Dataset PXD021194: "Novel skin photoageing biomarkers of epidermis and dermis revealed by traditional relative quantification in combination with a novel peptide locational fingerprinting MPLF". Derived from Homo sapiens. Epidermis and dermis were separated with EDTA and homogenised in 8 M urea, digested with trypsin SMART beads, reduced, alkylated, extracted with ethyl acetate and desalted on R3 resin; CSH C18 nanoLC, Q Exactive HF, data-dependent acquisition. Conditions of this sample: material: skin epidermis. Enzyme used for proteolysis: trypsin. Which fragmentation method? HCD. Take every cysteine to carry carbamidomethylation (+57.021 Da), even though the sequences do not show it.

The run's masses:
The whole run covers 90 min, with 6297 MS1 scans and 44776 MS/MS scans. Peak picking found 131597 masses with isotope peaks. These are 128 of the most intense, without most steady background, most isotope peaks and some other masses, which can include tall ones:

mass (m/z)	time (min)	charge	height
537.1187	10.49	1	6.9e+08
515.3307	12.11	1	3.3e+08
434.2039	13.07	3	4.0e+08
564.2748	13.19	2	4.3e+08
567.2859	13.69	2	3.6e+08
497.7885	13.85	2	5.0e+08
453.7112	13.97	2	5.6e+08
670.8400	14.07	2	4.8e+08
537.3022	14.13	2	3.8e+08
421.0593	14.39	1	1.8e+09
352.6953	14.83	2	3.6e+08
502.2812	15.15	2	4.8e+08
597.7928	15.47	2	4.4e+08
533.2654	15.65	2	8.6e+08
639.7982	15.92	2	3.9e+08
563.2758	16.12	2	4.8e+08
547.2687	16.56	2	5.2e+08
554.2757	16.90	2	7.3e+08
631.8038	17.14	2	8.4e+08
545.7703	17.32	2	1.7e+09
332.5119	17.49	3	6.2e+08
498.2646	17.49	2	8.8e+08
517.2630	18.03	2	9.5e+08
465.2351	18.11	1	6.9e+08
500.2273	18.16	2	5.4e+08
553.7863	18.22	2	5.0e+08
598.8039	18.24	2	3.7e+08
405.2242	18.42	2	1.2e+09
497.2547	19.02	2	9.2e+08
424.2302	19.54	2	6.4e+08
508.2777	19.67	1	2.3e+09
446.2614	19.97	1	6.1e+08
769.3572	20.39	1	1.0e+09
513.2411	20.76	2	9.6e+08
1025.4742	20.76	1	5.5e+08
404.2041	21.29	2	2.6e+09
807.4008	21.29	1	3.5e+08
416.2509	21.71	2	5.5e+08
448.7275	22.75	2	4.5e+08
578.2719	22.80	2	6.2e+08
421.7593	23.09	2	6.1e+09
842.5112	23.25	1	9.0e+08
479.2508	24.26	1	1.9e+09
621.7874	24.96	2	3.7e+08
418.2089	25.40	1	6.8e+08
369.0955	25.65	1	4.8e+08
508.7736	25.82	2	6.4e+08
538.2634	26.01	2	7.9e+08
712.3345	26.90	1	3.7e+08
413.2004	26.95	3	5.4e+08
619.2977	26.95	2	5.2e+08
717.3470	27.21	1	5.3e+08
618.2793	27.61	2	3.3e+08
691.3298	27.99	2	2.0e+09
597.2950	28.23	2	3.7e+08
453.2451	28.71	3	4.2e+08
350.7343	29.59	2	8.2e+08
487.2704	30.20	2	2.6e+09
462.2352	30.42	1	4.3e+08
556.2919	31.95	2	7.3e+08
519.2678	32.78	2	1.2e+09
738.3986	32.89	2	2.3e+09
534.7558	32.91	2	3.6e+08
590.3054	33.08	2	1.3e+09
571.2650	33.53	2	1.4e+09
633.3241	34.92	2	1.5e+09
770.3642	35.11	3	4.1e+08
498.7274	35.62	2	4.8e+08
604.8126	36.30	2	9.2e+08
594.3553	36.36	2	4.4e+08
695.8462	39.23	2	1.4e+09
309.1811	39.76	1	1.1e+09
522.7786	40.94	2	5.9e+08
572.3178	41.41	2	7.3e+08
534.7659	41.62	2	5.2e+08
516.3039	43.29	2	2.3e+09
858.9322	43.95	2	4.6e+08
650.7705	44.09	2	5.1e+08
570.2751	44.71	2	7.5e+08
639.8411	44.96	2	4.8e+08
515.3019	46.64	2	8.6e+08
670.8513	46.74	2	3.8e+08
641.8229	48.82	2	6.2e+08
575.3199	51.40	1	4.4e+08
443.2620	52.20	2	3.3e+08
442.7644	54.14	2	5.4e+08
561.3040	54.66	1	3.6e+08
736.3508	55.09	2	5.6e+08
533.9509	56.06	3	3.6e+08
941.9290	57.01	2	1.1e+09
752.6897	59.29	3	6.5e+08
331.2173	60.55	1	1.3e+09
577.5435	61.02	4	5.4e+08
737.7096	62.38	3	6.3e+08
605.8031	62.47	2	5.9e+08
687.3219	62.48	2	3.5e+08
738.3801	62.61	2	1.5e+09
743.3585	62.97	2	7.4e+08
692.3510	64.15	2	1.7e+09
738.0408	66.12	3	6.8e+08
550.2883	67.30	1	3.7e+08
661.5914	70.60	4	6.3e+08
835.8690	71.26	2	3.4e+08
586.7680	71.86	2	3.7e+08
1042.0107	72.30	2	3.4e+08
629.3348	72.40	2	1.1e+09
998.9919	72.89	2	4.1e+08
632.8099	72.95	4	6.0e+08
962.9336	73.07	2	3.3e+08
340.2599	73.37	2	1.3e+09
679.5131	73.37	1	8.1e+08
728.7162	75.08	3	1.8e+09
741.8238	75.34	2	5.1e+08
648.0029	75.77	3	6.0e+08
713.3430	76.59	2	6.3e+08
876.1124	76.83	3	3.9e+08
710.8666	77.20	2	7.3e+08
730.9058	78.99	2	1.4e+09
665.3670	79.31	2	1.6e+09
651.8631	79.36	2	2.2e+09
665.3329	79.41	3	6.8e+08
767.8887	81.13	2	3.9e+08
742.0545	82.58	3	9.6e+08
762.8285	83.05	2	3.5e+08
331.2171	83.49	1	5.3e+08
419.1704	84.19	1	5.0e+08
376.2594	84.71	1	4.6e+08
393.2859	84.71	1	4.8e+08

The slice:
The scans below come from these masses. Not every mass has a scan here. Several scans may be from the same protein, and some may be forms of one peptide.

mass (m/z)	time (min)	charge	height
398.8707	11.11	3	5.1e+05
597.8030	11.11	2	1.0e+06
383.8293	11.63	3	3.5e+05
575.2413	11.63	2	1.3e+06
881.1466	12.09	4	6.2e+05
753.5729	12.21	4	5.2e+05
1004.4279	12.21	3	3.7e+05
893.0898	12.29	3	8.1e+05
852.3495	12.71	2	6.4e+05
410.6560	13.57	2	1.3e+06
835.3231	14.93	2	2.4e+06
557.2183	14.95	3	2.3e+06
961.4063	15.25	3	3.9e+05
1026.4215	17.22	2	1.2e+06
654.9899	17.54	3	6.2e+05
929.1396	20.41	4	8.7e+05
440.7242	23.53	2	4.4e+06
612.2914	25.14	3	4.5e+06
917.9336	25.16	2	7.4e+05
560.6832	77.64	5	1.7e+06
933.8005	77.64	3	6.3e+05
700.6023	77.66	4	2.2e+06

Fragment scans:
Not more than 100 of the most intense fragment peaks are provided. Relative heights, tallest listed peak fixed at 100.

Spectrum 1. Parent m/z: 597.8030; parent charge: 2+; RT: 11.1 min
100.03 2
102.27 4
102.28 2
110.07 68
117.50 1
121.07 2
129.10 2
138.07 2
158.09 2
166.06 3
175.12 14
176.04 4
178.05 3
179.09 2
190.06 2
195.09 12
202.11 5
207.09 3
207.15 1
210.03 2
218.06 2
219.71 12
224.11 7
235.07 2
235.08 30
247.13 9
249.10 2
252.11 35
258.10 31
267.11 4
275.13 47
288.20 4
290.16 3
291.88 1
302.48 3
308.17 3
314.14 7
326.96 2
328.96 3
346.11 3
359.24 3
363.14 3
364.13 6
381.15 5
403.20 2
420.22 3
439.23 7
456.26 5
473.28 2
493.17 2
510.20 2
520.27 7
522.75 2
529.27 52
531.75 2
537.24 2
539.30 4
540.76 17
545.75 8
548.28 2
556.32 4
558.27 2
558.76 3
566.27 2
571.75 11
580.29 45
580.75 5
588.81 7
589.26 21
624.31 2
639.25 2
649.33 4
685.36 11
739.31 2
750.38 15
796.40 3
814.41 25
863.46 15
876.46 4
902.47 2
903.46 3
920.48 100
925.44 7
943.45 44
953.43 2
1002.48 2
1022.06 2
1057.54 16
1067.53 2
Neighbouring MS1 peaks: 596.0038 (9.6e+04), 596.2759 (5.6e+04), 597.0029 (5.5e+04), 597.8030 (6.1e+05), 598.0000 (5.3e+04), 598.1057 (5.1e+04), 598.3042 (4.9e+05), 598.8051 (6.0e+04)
Sequence: HHGLTTQTGSR
Assignment confidence: high
Matched peaks:
m/z 175.12: y1
m/z 420.22: y4
m/z 548.28: y5
m/z 649.33: y6
m/z 750.38: y7
m/z 863.46: y8
m/z 920.48: y9
m/z 1057.54: y10
m/z 529.27: y10(2+)
m/z 275.13: b2
m/z 158.09: y1-NH3
m/z 403.20: y4-NH3
m/z 902.47: y9-H2O
m/z 903.46: y9-NH3
m/z 520.27: y10-H2O(2+)
m/z 314.14: b3-H2O
m/z 1002.48: b10-H2O
m/z 247.13: a2
m/z 195.09: internal-HG
m/z 308.17: internal-HGL
m/z 110.07: immonium H

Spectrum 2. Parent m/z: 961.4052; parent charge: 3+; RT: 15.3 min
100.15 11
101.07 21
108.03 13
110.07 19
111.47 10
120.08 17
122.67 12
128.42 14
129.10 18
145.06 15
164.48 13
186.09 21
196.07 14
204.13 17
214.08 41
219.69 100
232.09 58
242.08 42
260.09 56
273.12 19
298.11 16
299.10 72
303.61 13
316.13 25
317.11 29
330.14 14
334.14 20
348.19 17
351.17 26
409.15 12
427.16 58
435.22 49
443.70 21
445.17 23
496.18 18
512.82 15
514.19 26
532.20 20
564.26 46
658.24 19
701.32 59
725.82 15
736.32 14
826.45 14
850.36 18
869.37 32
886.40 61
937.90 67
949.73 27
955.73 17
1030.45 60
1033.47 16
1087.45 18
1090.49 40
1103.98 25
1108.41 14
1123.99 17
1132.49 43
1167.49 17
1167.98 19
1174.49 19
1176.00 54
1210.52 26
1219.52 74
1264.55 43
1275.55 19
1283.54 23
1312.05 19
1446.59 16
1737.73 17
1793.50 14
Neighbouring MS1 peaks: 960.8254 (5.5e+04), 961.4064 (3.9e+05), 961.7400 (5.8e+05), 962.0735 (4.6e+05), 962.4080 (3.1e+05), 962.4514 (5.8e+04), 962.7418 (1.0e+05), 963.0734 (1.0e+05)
Sequence: [Formyl]-SGSGQSSGFGQHGSGSGQSSGFGQHESGSGK
Assignment confidence: medium
Alternative assignments: SGS[Formyl]GQSSGFGQHGSGSGQSSGFGQHESGSGK (very low)
Matched peaks (best match):
m/z 204.13: y2
m/z 348.19: y4
m/z 435.22: y5
m/z 564.26: y6
m/z 701.32: y7
m/z 351.17: y7(2+)
m/z 886.40: y9
m/z 443.70: y9(2+)
m/z 1033.47: y10
m/z 1090.49: y11
m/z 1264.55: y13
m/z 1737.73: y19
m/z 869.37: y19(2+)
m/z 937.90: y20(2+)
m/z 1030.45: y22(2+)
m/z 1103.98: y23(2+)
m/z 1132.49: y24(2+)
m/z 1176.00: y25(2+)
m/z 1219.52: y26(2+)
m/z 1283.54: y27(2+)
m/z 1312.05: y28(2+)
m/z 260.09: b3
m/z 317.11: b4
m/z 445.17: b5
m/z 532.20: b6
m/z 129.10: y1-H2O
m/z 1123.99: y24-NH3(2+)
m/z 1167.49: y25-NH3(2+)
m/z 1210.52: y26-H2O(2+)
m/z 242.08: b3-H2O
m/z 299.10: b4-H2O
m/z 427.16: b5-H2O
m/z 514.19: b6-H2O
m/z 658.24: b8-H2O
m/z 145.06: a2
m/z 232.09: a3
m/z 955.73: precursor-NH3(3+)
m/z 186.09: internal-GQ
m/z 273.12: internal-SGQ
m/z 330.14: internal-GSGQ
m/z 101.07: immonium Q
m/z 110.07: immonium H
m/z 120.08: immonium F

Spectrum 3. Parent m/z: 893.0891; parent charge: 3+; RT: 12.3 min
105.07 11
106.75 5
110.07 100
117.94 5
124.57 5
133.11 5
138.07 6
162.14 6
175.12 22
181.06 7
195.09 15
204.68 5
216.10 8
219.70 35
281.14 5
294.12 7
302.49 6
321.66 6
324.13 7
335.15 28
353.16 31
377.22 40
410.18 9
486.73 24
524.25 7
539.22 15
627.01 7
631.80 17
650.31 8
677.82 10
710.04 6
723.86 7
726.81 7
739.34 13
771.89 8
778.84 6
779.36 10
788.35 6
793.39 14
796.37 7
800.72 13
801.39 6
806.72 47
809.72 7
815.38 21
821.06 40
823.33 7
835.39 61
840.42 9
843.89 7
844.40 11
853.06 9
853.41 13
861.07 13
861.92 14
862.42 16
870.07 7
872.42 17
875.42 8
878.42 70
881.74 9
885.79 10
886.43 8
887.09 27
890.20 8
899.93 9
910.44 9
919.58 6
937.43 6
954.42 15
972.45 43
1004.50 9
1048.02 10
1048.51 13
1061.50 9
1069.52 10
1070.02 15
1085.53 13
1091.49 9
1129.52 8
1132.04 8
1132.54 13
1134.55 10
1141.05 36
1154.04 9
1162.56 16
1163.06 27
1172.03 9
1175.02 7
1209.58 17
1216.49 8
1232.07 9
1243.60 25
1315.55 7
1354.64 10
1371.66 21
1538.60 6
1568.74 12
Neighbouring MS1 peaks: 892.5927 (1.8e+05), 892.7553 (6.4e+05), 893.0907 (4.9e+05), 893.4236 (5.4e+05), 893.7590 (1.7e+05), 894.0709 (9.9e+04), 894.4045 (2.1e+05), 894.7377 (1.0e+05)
Sequence: SQHGESGSAIHGRQ[Deamidated]GTIHGQTGDTTR picked at isotope +1
Assignment confidence: fairly high
Matched peaks:
m/z 175.12: y1
m/z 377.22: y3
m/z 650.31: y6
m/z 835.39: y8
m/z 972.45: y9
m/z 486.73: y9(2+)
m/z 1085.53: y10
m/z 1243.60: y12
m/z 793.39: y15(2+)
m/z 861.92: y16(2+)
m/z 1069.52: y21(2+)
m/z 1162.56: y23(2+)
m/z 821.06: y24(3+)
m/z 216.10: b2
m/z 353.16: b3
m/z 410.18: b4
m/z 539.22: b5
m/z 954.42: b10
m/z 1091.49: b11
m/z 796.37: b16(2+)
m/z 1354.64: y13-H2O
m/z 677.82: y13-H2O(2+)
m/z 1568.74: y15-NH3
m/z 853.41: y16-NH3(2+)
m/z 1154.04: y23-NH3(2+)
m/z 335.15: b3-H2O
m/z 823.33: b9-H2O
m/z 843.89: b17-H2O(2+)
m/z 844.40: b17-NH3(2+)
m/z 887.09: precursor-NH3(3+)
m/z 195.09: internal-HG
m/z 324.13: internal-HGE
m/z 110.07: immonium H
m/z 862.42: y16(2+) 13C
m/z 1070.02: y21(2+) 13C
m/z 1163.06: y23(2+) 13C

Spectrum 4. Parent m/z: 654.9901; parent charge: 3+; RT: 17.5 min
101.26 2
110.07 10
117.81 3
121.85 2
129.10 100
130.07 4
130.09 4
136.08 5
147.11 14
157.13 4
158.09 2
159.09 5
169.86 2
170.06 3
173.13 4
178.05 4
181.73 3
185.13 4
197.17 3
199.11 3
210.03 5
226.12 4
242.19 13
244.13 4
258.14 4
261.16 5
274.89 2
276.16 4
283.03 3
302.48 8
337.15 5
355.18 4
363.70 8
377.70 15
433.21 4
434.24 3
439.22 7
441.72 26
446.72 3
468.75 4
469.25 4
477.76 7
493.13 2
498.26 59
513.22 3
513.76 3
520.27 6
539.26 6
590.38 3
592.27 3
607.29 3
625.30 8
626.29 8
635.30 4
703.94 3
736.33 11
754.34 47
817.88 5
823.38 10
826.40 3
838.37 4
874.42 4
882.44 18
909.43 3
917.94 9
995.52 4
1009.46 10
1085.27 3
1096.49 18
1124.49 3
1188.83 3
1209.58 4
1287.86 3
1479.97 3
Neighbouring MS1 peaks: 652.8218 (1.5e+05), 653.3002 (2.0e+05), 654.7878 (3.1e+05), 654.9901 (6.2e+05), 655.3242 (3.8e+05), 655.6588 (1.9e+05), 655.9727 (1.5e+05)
Sequence: KSISNSHLSWSTDSTANK
Assignment confidence: high
Matched peaks:
m/z 147.11: y1
m/z 261.16: y2
m/z 520.27: y5
m/z 635.30: y6
m/z 823.38: y8
m/z 1009.46: y9
m/z 1096.49: y10
m/z 1209.58: y11
m/z 817.88: y15(2+)
m/z 874.42: y16(2+)
m/z 917.94: y17(2+)
m/z 377.70: b7(2+)
m/z 434.24: b8(2+)
m/z 477.76: b9(2+)
m/z 129.10: y1-H2O
m/z 130.09: y1-NH3
m/z 244.13: y2-NH3
m/z 909.43: y17-NH3(2+)
m/z 199.11: b2-NH3
m/z 468.75: b9-H2O(2+)
m/z 110.07: immonium H
m/z 159.09: immonium W
m/z 469.25: b9-H2O(2+) 13C

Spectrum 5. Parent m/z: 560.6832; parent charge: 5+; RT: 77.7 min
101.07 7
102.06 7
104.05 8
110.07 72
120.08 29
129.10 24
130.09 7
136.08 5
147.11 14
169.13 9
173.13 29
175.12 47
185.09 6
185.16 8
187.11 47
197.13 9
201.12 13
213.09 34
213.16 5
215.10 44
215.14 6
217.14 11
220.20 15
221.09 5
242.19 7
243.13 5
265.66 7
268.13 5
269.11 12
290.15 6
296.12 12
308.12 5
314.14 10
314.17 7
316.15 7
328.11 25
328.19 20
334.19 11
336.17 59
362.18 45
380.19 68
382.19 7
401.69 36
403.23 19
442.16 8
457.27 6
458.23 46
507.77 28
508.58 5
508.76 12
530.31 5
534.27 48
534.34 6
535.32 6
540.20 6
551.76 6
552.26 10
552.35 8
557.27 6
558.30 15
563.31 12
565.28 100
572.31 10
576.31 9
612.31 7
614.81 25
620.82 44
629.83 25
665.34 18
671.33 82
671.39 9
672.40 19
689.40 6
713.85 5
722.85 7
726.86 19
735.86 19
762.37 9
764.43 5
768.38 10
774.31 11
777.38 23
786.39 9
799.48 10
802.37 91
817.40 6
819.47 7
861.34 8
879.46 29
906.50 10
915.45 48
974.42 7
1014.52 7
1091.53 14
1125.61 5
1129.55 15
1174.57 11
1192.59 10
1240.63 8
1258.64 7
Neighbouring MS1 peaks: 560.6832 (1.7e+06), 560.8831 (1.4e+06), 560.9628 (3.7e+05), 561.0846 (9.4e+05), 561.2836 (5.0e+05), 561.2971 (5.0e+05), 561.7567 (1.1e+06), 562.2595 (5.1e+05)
Sequence: ELHPVLKNPDDPDTVDVIMHMLDR
Assignment confidence: high
Matched peaks:
m/z 175.12: y1
m/z 290.15: y2
m/z 403.23: y3
m/z 534.27: y4
m/z 671.33: y5
m/z 336.17: y5(2+)
m/z 802.37: y6
m/z 401.69: y6(2+)
m/z 268.13: y6(3+)
m/z 915.45: y7
m/z 458.23: y7(2+)
m/z 1014.52: y8
m/z 507.77: y8(2+)
m/z 1129.55: y9
m/z 565.28: y9(2+)
m/z 614.81: y10(2+)
m/z 665.34: y11(2+)
m/z 722.85: y12(2+)
m/z 243.13: b2
m/z 380.19: b3
m/z 576.31: b5
m/z 689.40: b6
m/z 572.31: b10(2+)
m/z 1258.64: b11
m/z 629.83: b11(2+)
m/z 735.86: b13(2+)
m/z 786.39: b14(2+)
m/z 713.85: y12-H2O(2+)
m/z 762.37: y13-H2O(2+)
m/z 362.18: b3-H2O
m/z 558.30: b5-H2O
m/z 671.39: b6-H2O
m/z 799.48: b7-H2O
m/z 457.27: b8-H2O(2+)
m/z 1125.61: b10-H2O
m/z 563.31: b10-H2O(2+)
m/z 1240.63: b11-H2O
m/z 620.82: b11-H2O(2+)
m/z 726.86: b13-H2O(2+)
m/z 777.38: b14-H2O(2+)
m/z 102.06: a1
m/z 215.14: a2
m/z 557.27: precursor-NH3(5+)
m/z 169.13: internal-PV-CO
m/z 173.13: internal-TV-CO
m/z 185.09: internal-PD-CO
m/z 185.16: internal-VL-CO
m/z 187.11: internal-VD-CO
m/z 197.13: internal-PV
m/z 201.12: internal-TV
m/z 213.09: internal-PD
m/z 213.16: internal-VL
m/z 215.10: internal-VD
m/z 242.19: internal-LK
m/z 269.11: internal-MH
m/z 296.12: internal-PDT-H2O
m/z 314.14: internal-PDT
m/z 314.17: internal-VDV
m/z 316.15: internal-DTV
m/z 328.11: internal-PDD
m/z 328.19: internal-DVI
m/z 334.19: internal-HPV
m/z 382.19: internal-IMH
m/z 442.16: internal-NPDD
m/z 540.20: internal-PDDPD
m/z 552.35: internal-PVLKN
m/z 104.05: immonium M
m/z 110.07: immonium H

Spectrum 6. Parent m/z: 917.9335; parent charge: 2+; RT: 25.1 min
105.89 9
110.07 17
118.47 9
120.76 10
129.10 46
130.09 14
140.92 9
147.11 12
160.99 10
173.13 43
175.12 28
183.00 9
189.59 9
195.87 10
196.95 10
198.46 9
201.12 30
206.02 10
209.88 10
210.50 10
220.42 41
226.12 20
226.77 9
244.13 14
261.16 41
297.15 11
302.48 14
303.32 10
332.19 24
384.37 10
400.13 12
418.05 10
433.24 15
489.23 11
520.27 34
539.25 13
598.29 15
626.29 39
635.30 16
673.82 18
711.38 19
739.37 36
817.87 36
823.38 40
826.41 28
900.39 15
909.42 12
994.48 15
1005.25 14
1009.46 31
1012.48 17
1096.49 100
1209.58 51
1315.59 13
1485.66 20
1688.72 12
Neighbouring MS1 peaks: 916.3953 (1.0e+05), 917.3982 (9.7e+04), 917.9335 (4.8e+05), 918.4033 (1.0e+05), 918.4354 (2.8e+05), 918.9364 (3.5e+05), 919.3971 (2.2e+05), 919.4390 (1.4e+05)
Relative to scan 4, this peptide measures about 128.10 Da lighter. The peaks in common include scan 4's y2, y5, y6, y8, y9, y10, y11 and y15(2+).
Sequence: SISNSHLSWSTDSTANK
Assignment confidence: high
Matched peaks:
m/z 147.11: y1
m/z 261.16: y2
m/z 332.19: y3
m/z 433.24: y4
m/z 520.27: y5
m/z 635.30: y6
m/z 823.38: y8
m/z 1009.46: y9
m/z 1096.49: y10
m/z 1209.58: y11
m/z 673.82: y12(2+)
m/z 817.87: y15(2+)
m/z 201.12: b2
m/z 489.23: b5
m/z 626.29: b6
m/z 739.37: b7
m/z 826.41: b8
m/z 1012.48: b9
m/z 1315.59: b12
m/z 129.10: y1-H2O
m/z 130.09: y1-NH3
m/z 244.13: y2-NH3
m/z 994.48: b9-H2O
m/z 1485.66: b14-H2O
m/z 173.13: a2
m/z 598.29: a6
m/z 711.38: a7
m/z 909.42: precursor-NH3(2+)
m/z 110.07: immonium H

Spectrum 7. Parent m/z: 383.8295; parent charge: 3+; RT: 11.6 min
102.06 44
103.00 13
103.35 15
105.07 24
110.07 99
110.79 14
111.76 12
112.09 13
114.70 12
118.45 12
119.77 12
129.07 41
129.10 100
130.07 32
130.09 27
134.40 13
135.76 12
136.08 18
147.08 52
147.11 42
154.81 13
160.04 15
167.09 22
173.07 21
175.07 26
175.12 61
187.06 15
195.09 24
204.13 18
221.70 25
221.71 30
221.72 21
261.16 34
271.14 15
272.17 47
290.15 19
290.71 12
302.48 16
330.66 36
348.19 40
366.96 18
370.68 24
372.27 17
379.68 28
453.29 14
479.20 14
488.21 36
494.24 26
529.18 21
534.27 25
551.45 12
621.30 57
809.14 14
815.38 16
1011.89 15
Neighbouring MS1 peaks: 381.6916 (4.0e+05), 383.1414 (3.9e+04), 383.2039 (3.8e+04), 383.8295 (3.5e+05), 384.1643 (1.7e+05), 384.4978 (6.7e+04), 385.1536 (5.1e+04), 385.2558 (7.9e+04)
Sequence: SSCGHSWSGGK
Assignment confidence: high
Matched peaks:
m/z 147.11: y1
m/z 204.13: y2
m/z 261.16: y3
m/z 348.19: y4
m/z 534.27: y5
m/z 621.30: y6
m/z 379.68: y7(2+)
m/z 815.38: y8
m/z 488.21: y9(2+)
m/z 175.07: b2
m/z 529.18: b5
m/z 129.10: y1-H2O
m/z 130.09: y1-NH3
m/z 370.68: y7-H2O(2+)
m/z 479.20: y9-H2O(2+)
m/z 147.08: a2
m/z 110.07: immonium H

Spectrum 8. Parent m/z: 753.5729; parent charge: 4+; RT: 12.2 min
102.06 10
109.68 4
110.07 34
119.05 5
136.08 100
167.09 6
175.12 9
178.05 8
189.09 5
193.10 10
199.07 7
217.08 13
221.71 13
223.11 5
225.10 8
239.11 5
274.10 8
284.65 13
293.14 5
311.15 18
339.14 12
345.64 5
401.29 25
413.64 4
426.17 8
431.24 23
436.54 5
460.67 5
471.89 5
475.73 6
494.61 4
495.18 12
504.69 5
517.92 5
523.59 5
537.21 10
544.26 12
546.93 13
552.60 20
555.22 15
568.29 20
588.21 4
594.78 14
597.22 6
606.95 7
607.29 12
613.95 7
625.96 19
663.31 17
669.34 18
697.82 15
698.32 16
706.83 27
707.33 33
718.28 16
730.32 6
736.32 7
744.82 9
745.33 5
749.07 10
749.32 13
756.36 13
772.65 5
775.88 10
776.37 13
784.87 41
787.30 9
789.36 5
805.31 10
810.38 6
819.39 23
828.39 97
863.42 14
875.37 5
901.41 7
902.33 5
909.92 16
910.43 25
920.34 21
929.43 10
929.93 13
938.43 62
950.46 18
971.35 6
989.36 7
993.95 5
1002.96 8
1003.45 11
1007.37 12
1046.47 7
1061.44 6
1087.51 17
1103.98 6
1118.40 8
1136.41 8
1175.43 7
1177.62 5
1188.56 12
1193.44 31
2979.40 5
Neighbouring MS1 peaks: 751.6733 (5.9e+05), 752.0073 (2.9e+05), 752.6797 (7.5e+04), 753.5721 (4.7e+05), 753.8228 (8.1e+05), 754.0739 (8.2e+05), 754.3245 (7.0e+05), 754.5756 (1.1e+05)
Sequence: GSGHSEYSDSEGYSGVSHTHSGHTHGQAR
Assignment confidence: high
Matched peaks:
m/z 175.12: y1
m/z 431.24: y4
m/z 568.29: y5
m/z 284.65: y5(2+)
m/z 669.34: y6
m/z 863.42: y8
m/z 950.46: y9
m/z 475.73: y9(2+)
m/z 1087.51: y10
m/z 544.26: y10(2+)
m/z 1188.56: y11
m/z 594.78: y11(2+)
m/z 663.31: y12(2+)
m/z 706.83: y13(2+)
m/z 756.36: y14(2+)
m/z 784.87: y15(2+)
m/z 523.59: y15(3+)
m/z 828.39: y16(2+)
m/z 552.60: y16(3+)
m/z 909.92: y17(2+)
m/z 606.95: y17(3+)
m/z 938.43: y18(2+)
m/z 625.96: y18(3+)
m/z 1002.96: y19(2+)
m/z 1046.47: y20(2+)
m/z 1103.98: y21(2+)
m/z 736.32: y21(3+)
m/z 339.14: b4
m/z 426.17: b5
m/z 555.22: b6
m/z 718.28: b7
m/z 805.31: b8
m/z 920.34: b9
m/z 460.67: b9(2+)
m/z 1007.37: b10
m/z 1136.41: b11
m/z 1193.44: b12
m/z 597.22: b12(2+)
m/z 697.82: y13-H2O(2+)
m/z 698.32: y13-NH3(2+)
m/z 775.88: y15-H2O(2+)
m/z 776.37: y15-NH3(2+)
m/z 819.39: y16-H2O(2+)
m/z 901.41: y17-NH3(2+)
m/z 929.43: y18-H2O(2+)
m/z 929.93: y18-NH3(2+)
m/z 993.95: y19-H2O(2+)
m/z 537.21: b6-H2O
m/z 787.30: b8-H2O
m/z 902.33: b9-H2O
m/z 989.36: b10-H2O
m/z 495.18: b10-H2O(2+)
m/z 1118.40: b11-H2O
m/z 1175.43: b12-H2O
m/z 588.21: b12-H2O(2+)
m/z 311.15: a4
m/z 749.07: precursor-H2O(4+)
m/z 189.09: internal-SE-CO
m/z 199.07: internal-SE-H2O
m/z 217.08: internal-SE
m/z 225.10: internal-HS
m/z 239.11: internal-HT
m/z 274.10: internal-SEG
m/z 102.06: immonium E
m/z 110.07: immonium H
m/z 136.08: immonium Y
m/z 607.29: y17(3+) 13C
m/z 707.33: y13(2+) 13C
m/z 749.32: precursor-H2O(4+) 13C
m/z 910.43: y17(2+) 13C
m/z 1003.45: y19(2+) 13C

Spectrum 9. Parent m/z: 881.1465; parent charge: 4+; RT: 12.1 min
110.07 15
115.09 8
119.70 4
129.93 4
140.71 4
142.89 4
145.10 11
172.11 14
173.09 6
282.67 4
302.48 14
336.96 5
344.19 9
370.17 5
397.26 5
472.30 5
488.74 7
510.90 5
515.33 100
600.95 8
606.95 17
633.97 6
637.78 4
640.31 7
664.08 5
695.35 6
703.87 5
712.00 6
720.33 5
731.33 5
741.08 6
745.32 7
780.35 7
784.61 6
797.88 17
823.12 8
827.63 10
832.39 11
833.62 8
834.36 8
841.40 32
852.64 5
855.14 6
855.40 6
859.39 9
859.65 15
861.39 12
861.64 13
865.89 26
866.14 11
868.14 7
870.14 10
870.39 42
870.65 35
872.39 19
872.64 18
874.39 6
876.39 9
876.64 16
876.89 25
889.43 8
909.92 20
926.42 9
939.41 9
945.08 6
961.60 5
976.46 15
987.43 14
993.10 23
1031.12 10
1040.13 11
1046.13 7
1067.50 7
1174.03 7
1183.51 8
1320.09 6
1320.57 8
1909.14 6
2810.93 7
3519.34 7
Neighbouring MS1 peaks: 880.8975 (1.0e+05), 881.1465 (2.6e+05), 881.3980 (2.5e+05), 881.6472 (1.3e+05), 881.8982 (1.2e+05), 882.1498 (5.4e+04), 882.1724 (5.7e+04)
Sequence: TAGRRGSGHSESSDSEVHSGVSHTHSGHTYGQAR picked at isotope +3
Assignment confidence: fairly high
Matched peaks:
m/z 695.35: y6
m/z 889.43: y8
m/z 976.46: y9
m/z 488.74: y9(2+)
m/z 797.88: y15(2+)
m/z 841.40: y16(2+)
m/z 909.92: y17(2+)
m/z 606.95: y17(3+)
m/z 1067.50: y20(2+)
m/z 712.00: y20(3+)
m/z 1320.09: y25(2+)
m/z 945.08: y27(3+)
m/z 993.10: y29(3+)
m/z 823.12: y31(4+)
m/z 855.14: y33(4+)
m/z 173.09: b2
m/z 145.10: a2
m/z 110.07: immonium H
m/z 855.40: y33(4+) 13C

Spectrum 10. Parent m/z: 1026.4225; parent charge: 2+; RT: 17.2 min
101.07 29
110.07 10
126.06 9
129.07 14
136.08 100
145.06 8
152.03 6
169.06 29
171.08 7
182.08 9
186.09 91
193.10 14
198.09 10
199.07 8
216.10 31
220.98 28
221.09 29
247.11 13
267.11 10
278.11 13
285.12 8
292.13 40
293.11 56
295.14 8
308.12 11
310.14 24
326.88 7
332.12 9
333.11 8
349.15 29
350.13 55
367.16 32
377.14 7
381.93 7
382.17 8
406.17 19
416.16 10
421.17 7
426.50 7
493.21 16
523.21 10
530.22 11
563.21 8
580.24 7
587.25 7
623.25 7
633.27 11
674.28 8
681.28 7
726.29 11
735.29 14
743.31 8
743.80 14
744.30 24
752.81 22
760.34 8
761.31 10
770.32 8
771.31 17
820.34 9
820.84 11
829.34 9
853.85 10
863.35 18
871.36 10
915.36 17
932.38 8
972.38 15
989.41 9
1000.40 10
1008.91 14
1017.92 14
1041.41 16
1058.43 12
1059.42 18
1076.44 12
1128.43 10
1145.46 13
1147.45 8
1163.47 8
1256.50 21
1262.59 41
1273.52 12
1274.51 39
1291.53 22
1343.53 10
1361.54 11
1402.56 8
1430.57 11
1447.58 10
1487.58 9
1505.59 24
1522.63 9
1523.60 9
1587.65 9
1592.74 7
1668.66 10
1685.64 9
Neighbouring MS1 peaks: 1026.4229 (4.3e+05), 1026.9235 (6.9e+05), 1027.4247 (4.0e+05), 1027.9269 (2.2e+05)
Sequence: QSSYGQHGSGSSQSSGYGQY
Assignment confidence: high
Matched peaks:
m/z 182.08: y1
m/z 310.14: y2
m/z 367.16: y3
m/z 530.22: y4
m/z 587.25: y5
m/z 674.28: y6
m/z 761.31: y7
m/z 216.10: b2
m/z 523.21: b5
m/z 932.38: b9
m/z 989.41: b10
m/z 1076.44: b11
m/z 1163.47: b12
m/z 1291.53: b13
m/z 1522.63: b16
m/z 292.13: y2-H2O
m/z 293.11: y2-NH3
m/z 349.15: y3-H2O
m/z 350.13: y3-NH3
m/z 743.31: y7-H2O
m/z 871.36: y8-H2O
m/z 198.09: b2-H2O
m/z 199.07: b2-NH3
m/z 285.12: b3-H2O
m/z 633.27: b6-H2O
m/z 770.32: b7-H2O
m/z 771.31: b7-NH3
m/z 915.36: b9-NH3
m/z 972.38: b10-NH3
m/z 1058.43: b11-H2O
m/z 1059.42: b11-NH3
m/z 1145.46: b12-H2O
m/z 1273.52: b13-H2O
m/z 1274.51: b13-NH3
m/z 1361.54: b14-NH3
m/z 681.28: b14-NH3(2+)
m/z 1447.58: b15-H2O
m/z 1505.59: b16-NH3
m/z 752.81: b16-H2O(2+)
m/z 1668.66: b17-NH3
m/z 863.35: b18-NH3(2+)
m/z 101.07: a1
m/z 1017.92: precursor-NH3(2+)
m/z 145.06: internal-GS
m/z 186.09: internal-GQ
m/z 193.10: internal-YG-CO
m/z 221.09: internal-YG
m/z 278.11: internal-GYG
m/z 308.12: internal-SYG
m/z 406.17: internal-GYGQ
m/z 110.07: immonium H
m/z 136.08: immonium Y

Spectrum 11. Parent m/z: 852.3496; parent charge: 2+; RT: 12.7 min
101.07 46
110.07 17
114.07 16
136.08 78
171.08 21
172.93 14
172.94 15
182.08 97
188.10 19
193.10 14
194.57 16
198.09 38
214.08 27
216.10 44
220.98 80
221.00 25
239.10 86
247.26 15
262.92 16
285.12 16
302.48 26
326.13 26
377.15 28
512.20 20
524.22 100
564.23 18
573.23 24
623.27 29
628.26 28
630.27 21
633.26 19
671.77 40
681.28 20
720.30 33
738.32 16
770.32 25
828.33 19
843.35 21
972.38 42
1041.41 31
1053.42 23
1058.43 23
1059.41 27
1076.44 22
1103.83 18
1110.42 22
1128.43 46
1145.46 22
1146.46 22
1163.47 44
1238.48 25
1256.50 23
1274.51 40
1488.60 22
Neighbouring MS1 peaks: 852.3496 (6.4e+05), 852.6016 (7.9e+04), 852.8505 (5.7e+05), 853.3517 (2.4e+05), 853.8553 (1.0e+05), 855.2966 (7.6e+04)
Relative to scan 10, the neutral mass is about 348.15 Da lighter. The peaks in common include that scan's b2, b11, b12 and y1. Moved by the same mass: that scan's y5 to 239.10 (y2 here), y6 to 326.13 (y3 here).
Sequence: QSSYGQHGSGSSQSSGY
Assignment confidence: high
Matched peaks:
m/z 182.08: y1
m/z 239.10: y2
m/z 326.13: y3
m/z 628.26: y6
m/z 1053.42: y11
m/z 1488.60: y15
m/z 216.10: b2
m/z 1076.44: b11
m/z 1163.47: b12
m/z 198.09: b2-H2O
m/z 285.12: b3-H2O
m/z 633.26: b6-H2O
m/z 770.32: b7-H2O
m/z 828.33: b8-NH3
m/z 972.38: b10-NH3
m/z 1058.43: b11-H2O
m/z 1059.41: b11-NH3
m/z 1145.46: b12-H2O
m/z 573.23: b12-H2O(2+)
m/z 1274.51: b13-NH3
m/z 101.07: a1
m/z 188.10: a2
m/z 843.35: precursor-H2O(2+)
m/z 110.07: immonium H
m/z 136.08: immonium Y
m/z 1146.46: b12-H2O 13C

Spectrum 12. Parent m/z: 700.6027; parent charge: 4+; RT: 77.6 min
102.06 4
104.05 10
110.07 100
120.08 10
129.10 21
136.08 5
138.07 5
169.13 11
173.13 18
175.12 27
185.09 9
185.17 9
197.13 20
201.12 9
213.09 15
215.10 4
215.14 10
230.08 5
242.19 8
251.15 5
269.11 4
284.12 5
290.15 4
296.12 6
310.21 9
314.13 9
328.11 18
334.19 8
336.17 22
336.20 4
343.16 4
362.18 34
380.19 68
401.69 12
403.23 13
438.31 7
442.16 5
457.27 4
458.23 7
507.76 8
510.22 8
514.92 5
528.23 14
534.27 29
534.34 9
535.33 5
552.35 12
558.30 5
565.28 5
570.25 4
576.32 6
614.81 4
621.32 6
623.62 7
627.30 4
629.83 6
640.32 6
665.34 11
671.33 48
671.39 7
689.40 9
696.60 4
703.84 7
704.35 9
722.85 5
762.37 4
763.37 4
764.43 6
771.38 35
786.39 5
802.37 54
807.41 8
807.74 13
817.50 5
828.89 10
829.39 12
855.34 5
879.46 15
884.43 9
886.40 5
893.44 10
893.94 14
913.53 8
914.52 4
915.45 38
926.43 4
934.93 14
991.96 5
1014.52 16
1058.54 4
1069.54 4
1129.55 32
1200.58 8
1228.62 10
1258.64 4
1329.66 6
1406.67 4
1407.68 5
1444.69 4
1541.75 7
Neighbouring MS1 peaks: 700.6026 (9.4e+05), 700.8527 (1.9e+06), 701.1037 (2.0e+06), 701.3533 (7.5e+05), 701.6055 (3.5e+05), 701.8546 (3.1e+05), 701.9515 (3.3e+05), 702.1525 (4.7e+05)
Same neutral mass as scan 5, in a different charge state and at about the same time. The peaks in common include that scan's y7(2+), y8, y8(2+), y9, y9(2+), y10(2+), y11(2+) and y12(2+).
Sequence: ELHPVLKNPDDPDTVDVIMHMLDR
Assignment confidence: high
Matched peaks:
m/z 175.12: y1
m/z 290.15: y2
m/z 403.23: y3
m/z 534.27: y4
m/z 671.33: y5
m/z 336.17: y5(2+)
m/z 802.37: y6
m/z 401.69: y6(2+)
m/z 915.45: y7
m/z 458.23: y7(2+)
m/z 1014.52: y8
m/z 507.76: y8(2+)
m/z 1129.55: y9
m/z 565.28: y9(2+)
m/z 1228.62: y10
m/z 614.81: y10(2+)
m/z 1329.66: y11
m/z 665.34: y11(2+)
m/z 1444.69: y12
m/z 722.85: y12(2+)
m/z 1541.75: y13
m/z 771.38: y13(2+)
m/z 828.89: y14(2+)
m/z 886.40: y15(2+)
m/z 934.93: y16(2+)
m/z 623.62: y16(3+)
m/z 991.96: y17(2+)
m/z 807.41: y21(3+)
m/z 380.19: b3
m/z 576.32: b5
m/z 689.40: b6
m/z 817.50: b7
m/z 1258.64: b11
m/z 629.83: b11(2+)
m/z 786.39: b14(2+)
m/z 893.44: b16(2+)
m/z 762.37: y13-H2O(2+)
m/z 362.18: b3-H2O
m/z 558.30: b5-H2O
m/z 671.39: b6-H2O
m/z 913.53: b8-H2O
m/z 914.52: b8-NH3
m/z 457.27: b8-H2O(2+)
m/z 884.43: b16-H2O(2+)
m/z 102.06: a1
m/z 215.14: a2
m/z 169.13: internal-PV-CO
m/z 173.13: internal-TV-CO
m/z 185.09: internal-PD-CO
m/z 197.13: internal-PV
m/z 201.12: internal-TV
m/z 213.09: internal-PD
m/z 215.10: internal-VD
m/z 242.19: internal-LK
m/z 251.15: internal-LH
m/z 269.11: internal-MH
m/z 296.12: internal-PDT-H2O
m/z 310.21: internal-PVL
m/z 314.13: internal-PDT
m/z 328.11: internal-PDD
m/z 334.19: internal-HPV
m/z 438.31: internal-PVLK
m/z 442.16: internal-NPDD
m/z 528.23: internal-PDTVD
m/z 552.35: internal-PVLKN
m/z 627.30: internal-PDTVDV
m/z 104.05: immonium M
m/z 110.07: immonium H
m/z 807.74: y21(3+) 13C
m/z 829.39: y14(2+) 13C
m/z 893.94: b16(2+) 13C

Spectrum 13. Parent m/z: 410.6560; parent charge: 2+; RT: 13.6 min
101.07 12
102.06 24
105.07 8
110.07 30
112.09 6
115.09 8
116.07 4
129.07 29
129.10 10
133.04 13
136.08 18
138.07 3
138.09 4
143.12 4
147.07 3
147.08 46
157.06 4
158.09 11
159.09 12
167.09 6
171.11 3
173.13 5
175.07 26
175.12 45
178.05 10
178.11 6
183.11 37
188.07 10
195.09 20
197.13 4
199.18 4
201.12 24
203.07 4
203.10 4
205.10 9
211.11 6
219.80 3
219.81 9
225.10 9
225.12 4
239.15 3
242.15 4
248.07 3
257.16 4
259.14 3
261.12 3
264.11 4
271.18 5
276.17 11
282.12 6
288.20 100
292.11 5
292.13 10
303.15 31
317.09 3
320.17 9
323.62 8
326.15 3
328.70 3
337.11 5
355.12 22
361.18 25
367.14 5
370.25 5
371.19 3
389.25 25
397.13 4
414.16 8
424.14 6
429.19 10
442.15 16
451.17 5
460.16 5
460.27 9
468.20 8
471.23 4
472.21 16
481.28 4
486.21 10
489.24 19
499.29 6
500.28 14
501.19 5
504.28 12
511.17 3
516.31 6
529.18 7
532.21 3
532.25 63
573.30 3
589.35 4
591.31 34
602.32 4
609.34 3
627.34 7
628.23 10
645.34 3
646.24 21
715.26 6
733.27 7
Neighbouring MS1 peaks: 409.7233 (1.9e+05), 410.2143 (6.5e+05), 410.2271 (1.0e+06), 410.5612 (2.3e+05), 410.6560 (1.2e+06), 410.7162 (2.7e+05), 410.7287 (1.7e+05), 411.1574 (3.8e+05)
Compared with scan 7, this peptide measures about 329.17 Da lighter. The peaks in common include that scan's b2 and b5. Moved by the same mass, divided by the ion's charge: scan 7's y5 to 205.10 (y1 here), y6 to 292.13 (y2 here), y8 to 486.21 (y4 here), y9(2+) to 323.62 (y5(2+) here).
Sequence: SSCGHSW
Assignment confidence: high
Matched peaks:
m/z 205.10: y1
m/z 292.13: y2
m/z 429.19: y3
m/z 486.21: y4
m/z 646.24: y5
m/z 323.62: y5(2+)
m/z 733.27: y6
m/z 367.14: y6(2+)
m/z 175.07: b2
m/z 529.18: b5
m/z 468.20: y4-H2O
m/z 628.23: y5-H2O
m/z 715.26: y6-H2O
m/z 157.06: b2-H2O
m/z 317.09: b3-H2O
m/z 511.17: b5-H2O
m/z 147.08: a2
m/z 501.19: a5
m/z 264.11: internal-GHS-H2O
m/z 282.12: internal-GHS
m/z 355.12: internal-CGH
m/z 442.15: internal-SCGH
m/z 110.07: immonium H
m/z 133.04: immonium C(cam)
m/z 159.09: immonium W

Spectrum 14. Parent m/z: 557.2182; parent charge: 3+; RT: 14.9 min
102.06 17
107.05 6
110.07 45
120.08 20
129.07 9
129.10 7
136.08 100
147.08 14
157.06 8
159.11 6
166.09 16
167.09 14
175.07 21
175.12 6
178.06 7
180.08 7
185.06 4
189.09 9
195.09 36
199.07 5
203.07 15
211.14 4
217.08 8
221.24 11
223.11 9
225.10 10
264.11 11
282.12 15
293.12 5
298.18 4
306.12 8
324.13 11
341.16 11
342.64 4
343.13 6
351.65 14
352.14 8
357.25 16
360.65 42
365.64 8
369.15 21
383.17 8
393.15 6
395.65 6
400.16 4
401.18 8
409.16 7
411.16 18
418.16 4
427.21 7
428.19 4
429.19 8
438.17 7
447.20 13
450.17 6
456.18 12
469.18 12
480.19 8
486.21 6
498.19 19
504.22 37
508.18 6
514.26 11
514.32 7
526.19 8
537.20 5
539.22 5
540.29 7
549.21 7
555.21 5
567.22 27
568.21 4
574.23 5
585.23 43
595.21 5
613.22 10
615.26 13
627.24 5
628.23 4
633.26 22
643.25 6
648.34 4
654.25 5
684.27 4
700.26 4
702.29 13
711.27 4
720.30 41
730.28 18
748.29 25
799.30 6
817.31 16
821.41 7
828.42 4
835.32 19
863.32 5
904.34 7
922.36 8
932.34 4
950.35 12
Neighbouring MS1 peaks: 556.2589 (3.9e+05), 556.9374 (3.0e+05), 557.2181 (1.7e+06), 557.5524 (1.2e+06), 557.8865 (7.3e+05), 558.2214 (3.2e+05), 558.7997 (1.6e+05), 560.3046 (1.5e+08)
Sequence: SSGHSEYSDSEGHSGF
Assignment confidence: high
Matched peaks:
m/z 166.09: y1
m/z 223.11: y2
m/z 447.20: y4
m/z 504.22: y5
m/z 633.26: y6
m/z 720.30: y7
m/z 360.65: y7(2+)
m/z 922.36: y9
m/z 480.19: y13(3+)
m/z 175.07: b2
m/z 369.15: b4
m/z 456.18: b5
m/z 585.23: b6
m/z 293.12: b6(2+)
m/z 748.29: b7
m/z 835.32: b8
m/z 418.16: b8(2+)
m/z 950.35: b9
m/z 429.19: y4-H2O
m/z 486.21: y5-H2O
m/z 615.26: y6-H2O
m/z 702.29: y7-H2O
m/z 351.65: y7-H2O(2+)
m/z 904.34: y9-H2O
m/z 157.06: b2-H2O
m/z 438.17: b5-H2O
m/z 567.22: b6-H2O
m/z 730.28: b7-H2O
m/z 365.64: b7-H2O(2+)
m/z 817.31: b8-H2O
m/z 409.16: b8-H2O(2+)
m/z 932.34: b9-H2O
m/z 147.08: a2
m/z 341.16: a4
m/z 428.19: a5
m/z 167.09: internal-GH-CO
m/z 185.06: internal-SD-H2O
m/z 189.09: internal-SE-CO
m/z 195.09: internal-GH
m/z 199.07: internal-SE-H2O
m/z 203.07: internal-SD
m/z 217.08: internal-SE
m/z 225.10: internal-HS
m/z 264.11: internal-SGH-H2O
m/z 282.12: internal-SGH
m/z 306.12: internal-EGH-H2O
m/z 324.13: internal-EGH
m/z 411.16: internal-GHSE
m/z 102.06: immonium E
m/z 110.07: immonium H
m/z 120.08: immonium F
m/z 136.08: immonium Y

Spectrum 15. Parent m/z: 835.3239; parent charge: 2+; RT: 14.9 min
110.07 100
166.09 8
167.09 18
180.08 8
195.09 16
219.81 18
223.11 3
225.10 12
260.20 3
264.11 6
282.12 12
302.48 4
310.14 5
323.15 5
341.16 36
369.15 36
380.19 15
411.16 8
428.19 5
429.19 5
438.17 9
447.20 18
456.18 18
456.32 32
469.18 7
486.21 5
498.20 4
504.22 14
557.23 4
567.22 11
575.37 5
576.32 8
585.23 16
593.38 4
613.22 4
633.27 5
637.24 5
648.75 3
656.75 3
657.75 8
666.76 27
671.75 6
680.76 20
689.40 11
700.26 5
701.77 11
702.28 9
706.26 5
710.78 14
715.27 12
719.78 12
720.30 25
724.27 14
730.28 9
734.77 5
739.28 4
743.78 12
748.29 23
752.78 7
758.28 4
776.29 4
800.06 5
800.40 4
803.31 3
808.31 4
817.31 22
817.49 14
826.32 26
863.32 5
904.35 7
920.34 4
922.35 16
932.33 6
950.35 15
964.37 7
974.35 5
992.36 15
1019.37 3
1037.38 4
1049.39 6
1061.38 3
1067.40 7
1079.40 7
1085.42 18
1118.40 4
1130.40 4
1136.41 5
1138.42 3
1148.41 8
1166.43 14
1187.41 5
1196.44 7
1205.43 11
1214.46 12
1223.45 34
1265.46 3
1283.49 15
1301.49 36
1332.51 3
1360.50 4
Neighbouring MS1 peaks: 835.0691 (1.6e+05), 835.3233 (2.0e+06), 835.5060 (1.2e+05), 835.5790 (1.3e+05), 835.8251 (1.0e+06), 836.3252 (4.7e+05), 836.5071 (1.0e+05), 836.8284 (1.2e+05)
The same neutral mass as scan 14, in a different charge state and at about the same time. The peaks in common include that scan's b9, y1, y2, y4, y5, y6, y7 and y9.
Sequence: SSGHSEYSDSEGHSGF
Assignment confidence: high
Matched peaks:
m/z 166.09: y1
m/z 223.11: y2
m/z 310.14: y3
m/z 447.20: y4
m/z 504.22: y5
m/z 633.27: y6
m/z 720.30: y7
m/z 922.35: y9
m/z 1085.42: y10
m/z 1214.46: y11
m/z 1301.49: y12
m/z 719.78: y13(2+)
m/z 369.15: b4
m/z 456.18: b5
m/z 585.23: b6
m/z 748.29: b7
m/z 950.35: b9
m/z 1037.38: b10
m/z 1166.43: b11
m/z 1223.45: b12
m/z 1360.50: b13
m/z 680.76: b13(2+)
m/z 724.27: b14(2+)
m/z 752.78: b15(2+)
m/z 429.19: y4-H2O
m/z 486.21: y5-H2O
m/z 702.28: y7-H2O
m/z 904.35: y9-H2O
m/z 1067.40: y10-H2O
m/z 1196.44: y11-H2O
m/z 1283.49: y12-H2O
m/z 710.78: y13-H2O(2+)
m/z 739.28: y14-H2O(2+)
m/z 438.17: b5-H2O
m/z 567.22: b6-H2O
m/z 730.28: b7-H2O
m/z 817.31: b8-H2O
m/z 932.33: b9-H2O
m/z 1019.37: b10-H2O
m/z 1148.41: b11-H2O
m/z 1205.43: b12-H2O
m/z 671.75: b13-H2O(2+)
m/z 715.27: b14-H2O(2+)
m/z 743.78: b15-H2O(2+)
m/z 341.16: a4
m/z 428.19: a5
m/z 557.23: a6
m/z 1332.51: a13
m/z 826.32: precursor-H2O(2+)
m/z 167.09: internal-GH-CO
m/z 195.09: internal-GH
m/z 225.10: internal-HS
m/z 264.11: internal-SGH-H2O
m/z 282.12: internal-SGH
m/z 411.16: internal-GHSE
m/z 110.07: immonium H

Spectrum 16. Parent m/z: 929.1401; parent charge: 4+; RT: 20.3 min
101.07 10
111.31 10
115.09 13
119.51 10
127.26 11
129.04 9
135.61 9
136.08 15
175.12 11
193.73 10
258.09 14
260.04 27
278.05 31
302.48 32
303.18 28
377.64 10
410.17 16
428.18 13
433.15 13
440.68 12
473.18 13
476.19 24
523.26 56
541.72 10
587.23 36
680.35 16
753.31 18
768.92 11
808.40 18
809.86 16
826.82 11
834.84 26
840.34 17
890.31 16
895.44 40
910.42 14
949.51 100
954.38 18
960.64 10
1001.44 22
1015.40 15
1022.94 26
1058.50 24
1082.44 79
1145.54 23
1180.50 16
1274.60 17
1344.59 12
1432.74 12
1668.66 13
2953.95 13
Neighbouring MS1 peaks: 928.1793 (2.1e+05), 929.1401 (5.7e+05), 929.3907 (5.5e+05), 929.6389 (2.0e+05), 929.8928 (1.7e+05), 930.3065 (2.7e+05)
Sequence: GGQGHGCVSGGQPSGCGQPESNPCSQSYSQ[Deamidated]RGYGAR picked at isotope +1
Assignment confidence: fairly high
Matched peaks:
m/z 175.12: y1
m/z 303.18: y3
m/z 523.26: y5
m/z 808.40: y7
m/z 895.44: y8
m/z 1058.50: y9
m/z 1145.54: y10
m/z 1022.94: y18(2+)
m/z 753.31: b8
m/z 840.34: b9
m/z 954.38: b11
m/z 1082.44: b12
m/z 541.72: b12(2+)
m/z 1668.66: b18
m/z 834.84: b18(2+)
m/z 258.09: internal-PC
m/z 428.18: internal-PESN
m/z 473.18: internal-PCSQ
m/z 587.23: internal-PSGCGQ
m/z 101.07: immonium Q
m/z 136.08: immonium Y

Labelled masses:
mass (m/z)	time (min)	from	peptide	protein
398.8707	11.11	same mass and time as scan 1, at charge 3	HHGLTTQTGSR	FLG2
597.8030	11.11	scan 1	HHGLTTQTGSR	FLG2
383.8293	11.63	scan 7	SSCGHSWSGGK	FLG2
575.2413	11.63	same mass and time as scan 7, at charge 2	SSCGHSWSGGK	FLG2
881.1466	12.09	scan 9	TAGRRGSGHSESSDSEVHSGVSHTHSGHTYGQAR picked at isotope +3	FLG2
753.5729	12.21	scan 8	GSGHSEYSDSEGYSGVSHTHSGHTHGQAR	FLG2
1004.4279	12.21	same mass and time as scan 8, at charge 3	GSGHSEYSDSEGYSGVSHTHSGHTHGQAR	FLG2
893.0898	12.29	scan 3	SQHGESGSAIHGRQ[Deamidated]GTIHGQTGDTTR picked at isotope +1	FLG2
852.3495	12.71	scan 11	QSSYGQHGSGSSQSSGY	FLG2
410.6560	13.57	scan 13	SSCGHSW	FLG2
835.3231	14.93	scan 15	SSGHSEYSDSEGHSGF	FLG2
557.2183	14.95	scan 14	SSGHSEYSDSEGHSGF	FLG2
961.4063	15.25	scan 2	[Formyl]-SGSGQSSGFGQHGSGSGQSSGFGQHESGSGK (site uncertain)	FLG2
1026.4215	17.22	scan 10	QSSYGQHGSGSSQSSGYGQY	FLG2
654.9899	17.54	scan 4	KSISNSHLSWSTDSTANK	FLG2
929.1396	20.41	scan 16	GGQGHGCVSGGQPSGCGQPESNPCSQSYSQ[Deamidated]RGYGAR picked at isotope +1	FLG2
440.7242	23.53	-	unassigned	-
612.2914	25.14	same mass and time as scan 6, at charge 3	SISNSHLSWSTDSTANK	FLG2
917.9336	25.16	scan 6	SISNSHLSWSTDSTANK	FLG2
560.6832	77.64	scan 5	ELHPVLKNPDDPDTVDVIMHMLDR	FLG2
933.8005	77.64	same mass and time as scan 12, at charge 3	ELHPVLKNPDDPDTVDVIMHMLDR	FLG2
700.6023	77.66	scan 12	ELHPVLKNPDDPDTVDVIMHMLDR	FLG2

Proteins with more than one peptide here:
- Scans 1, 2, 3, 4, 5, 6, 7, 8, 9, 10, 11, 12, 13, 14, 15 and 16: 14 peptides of Filaggrin-2 (FLG2, Q5D862). These scans cover residues 40-63, 184-194, 323-358, 540-559, 953-983, 1709-1719, 1725-1753, 1800-1815, 2097-2156 and 2369-2386 of its 2391 residues.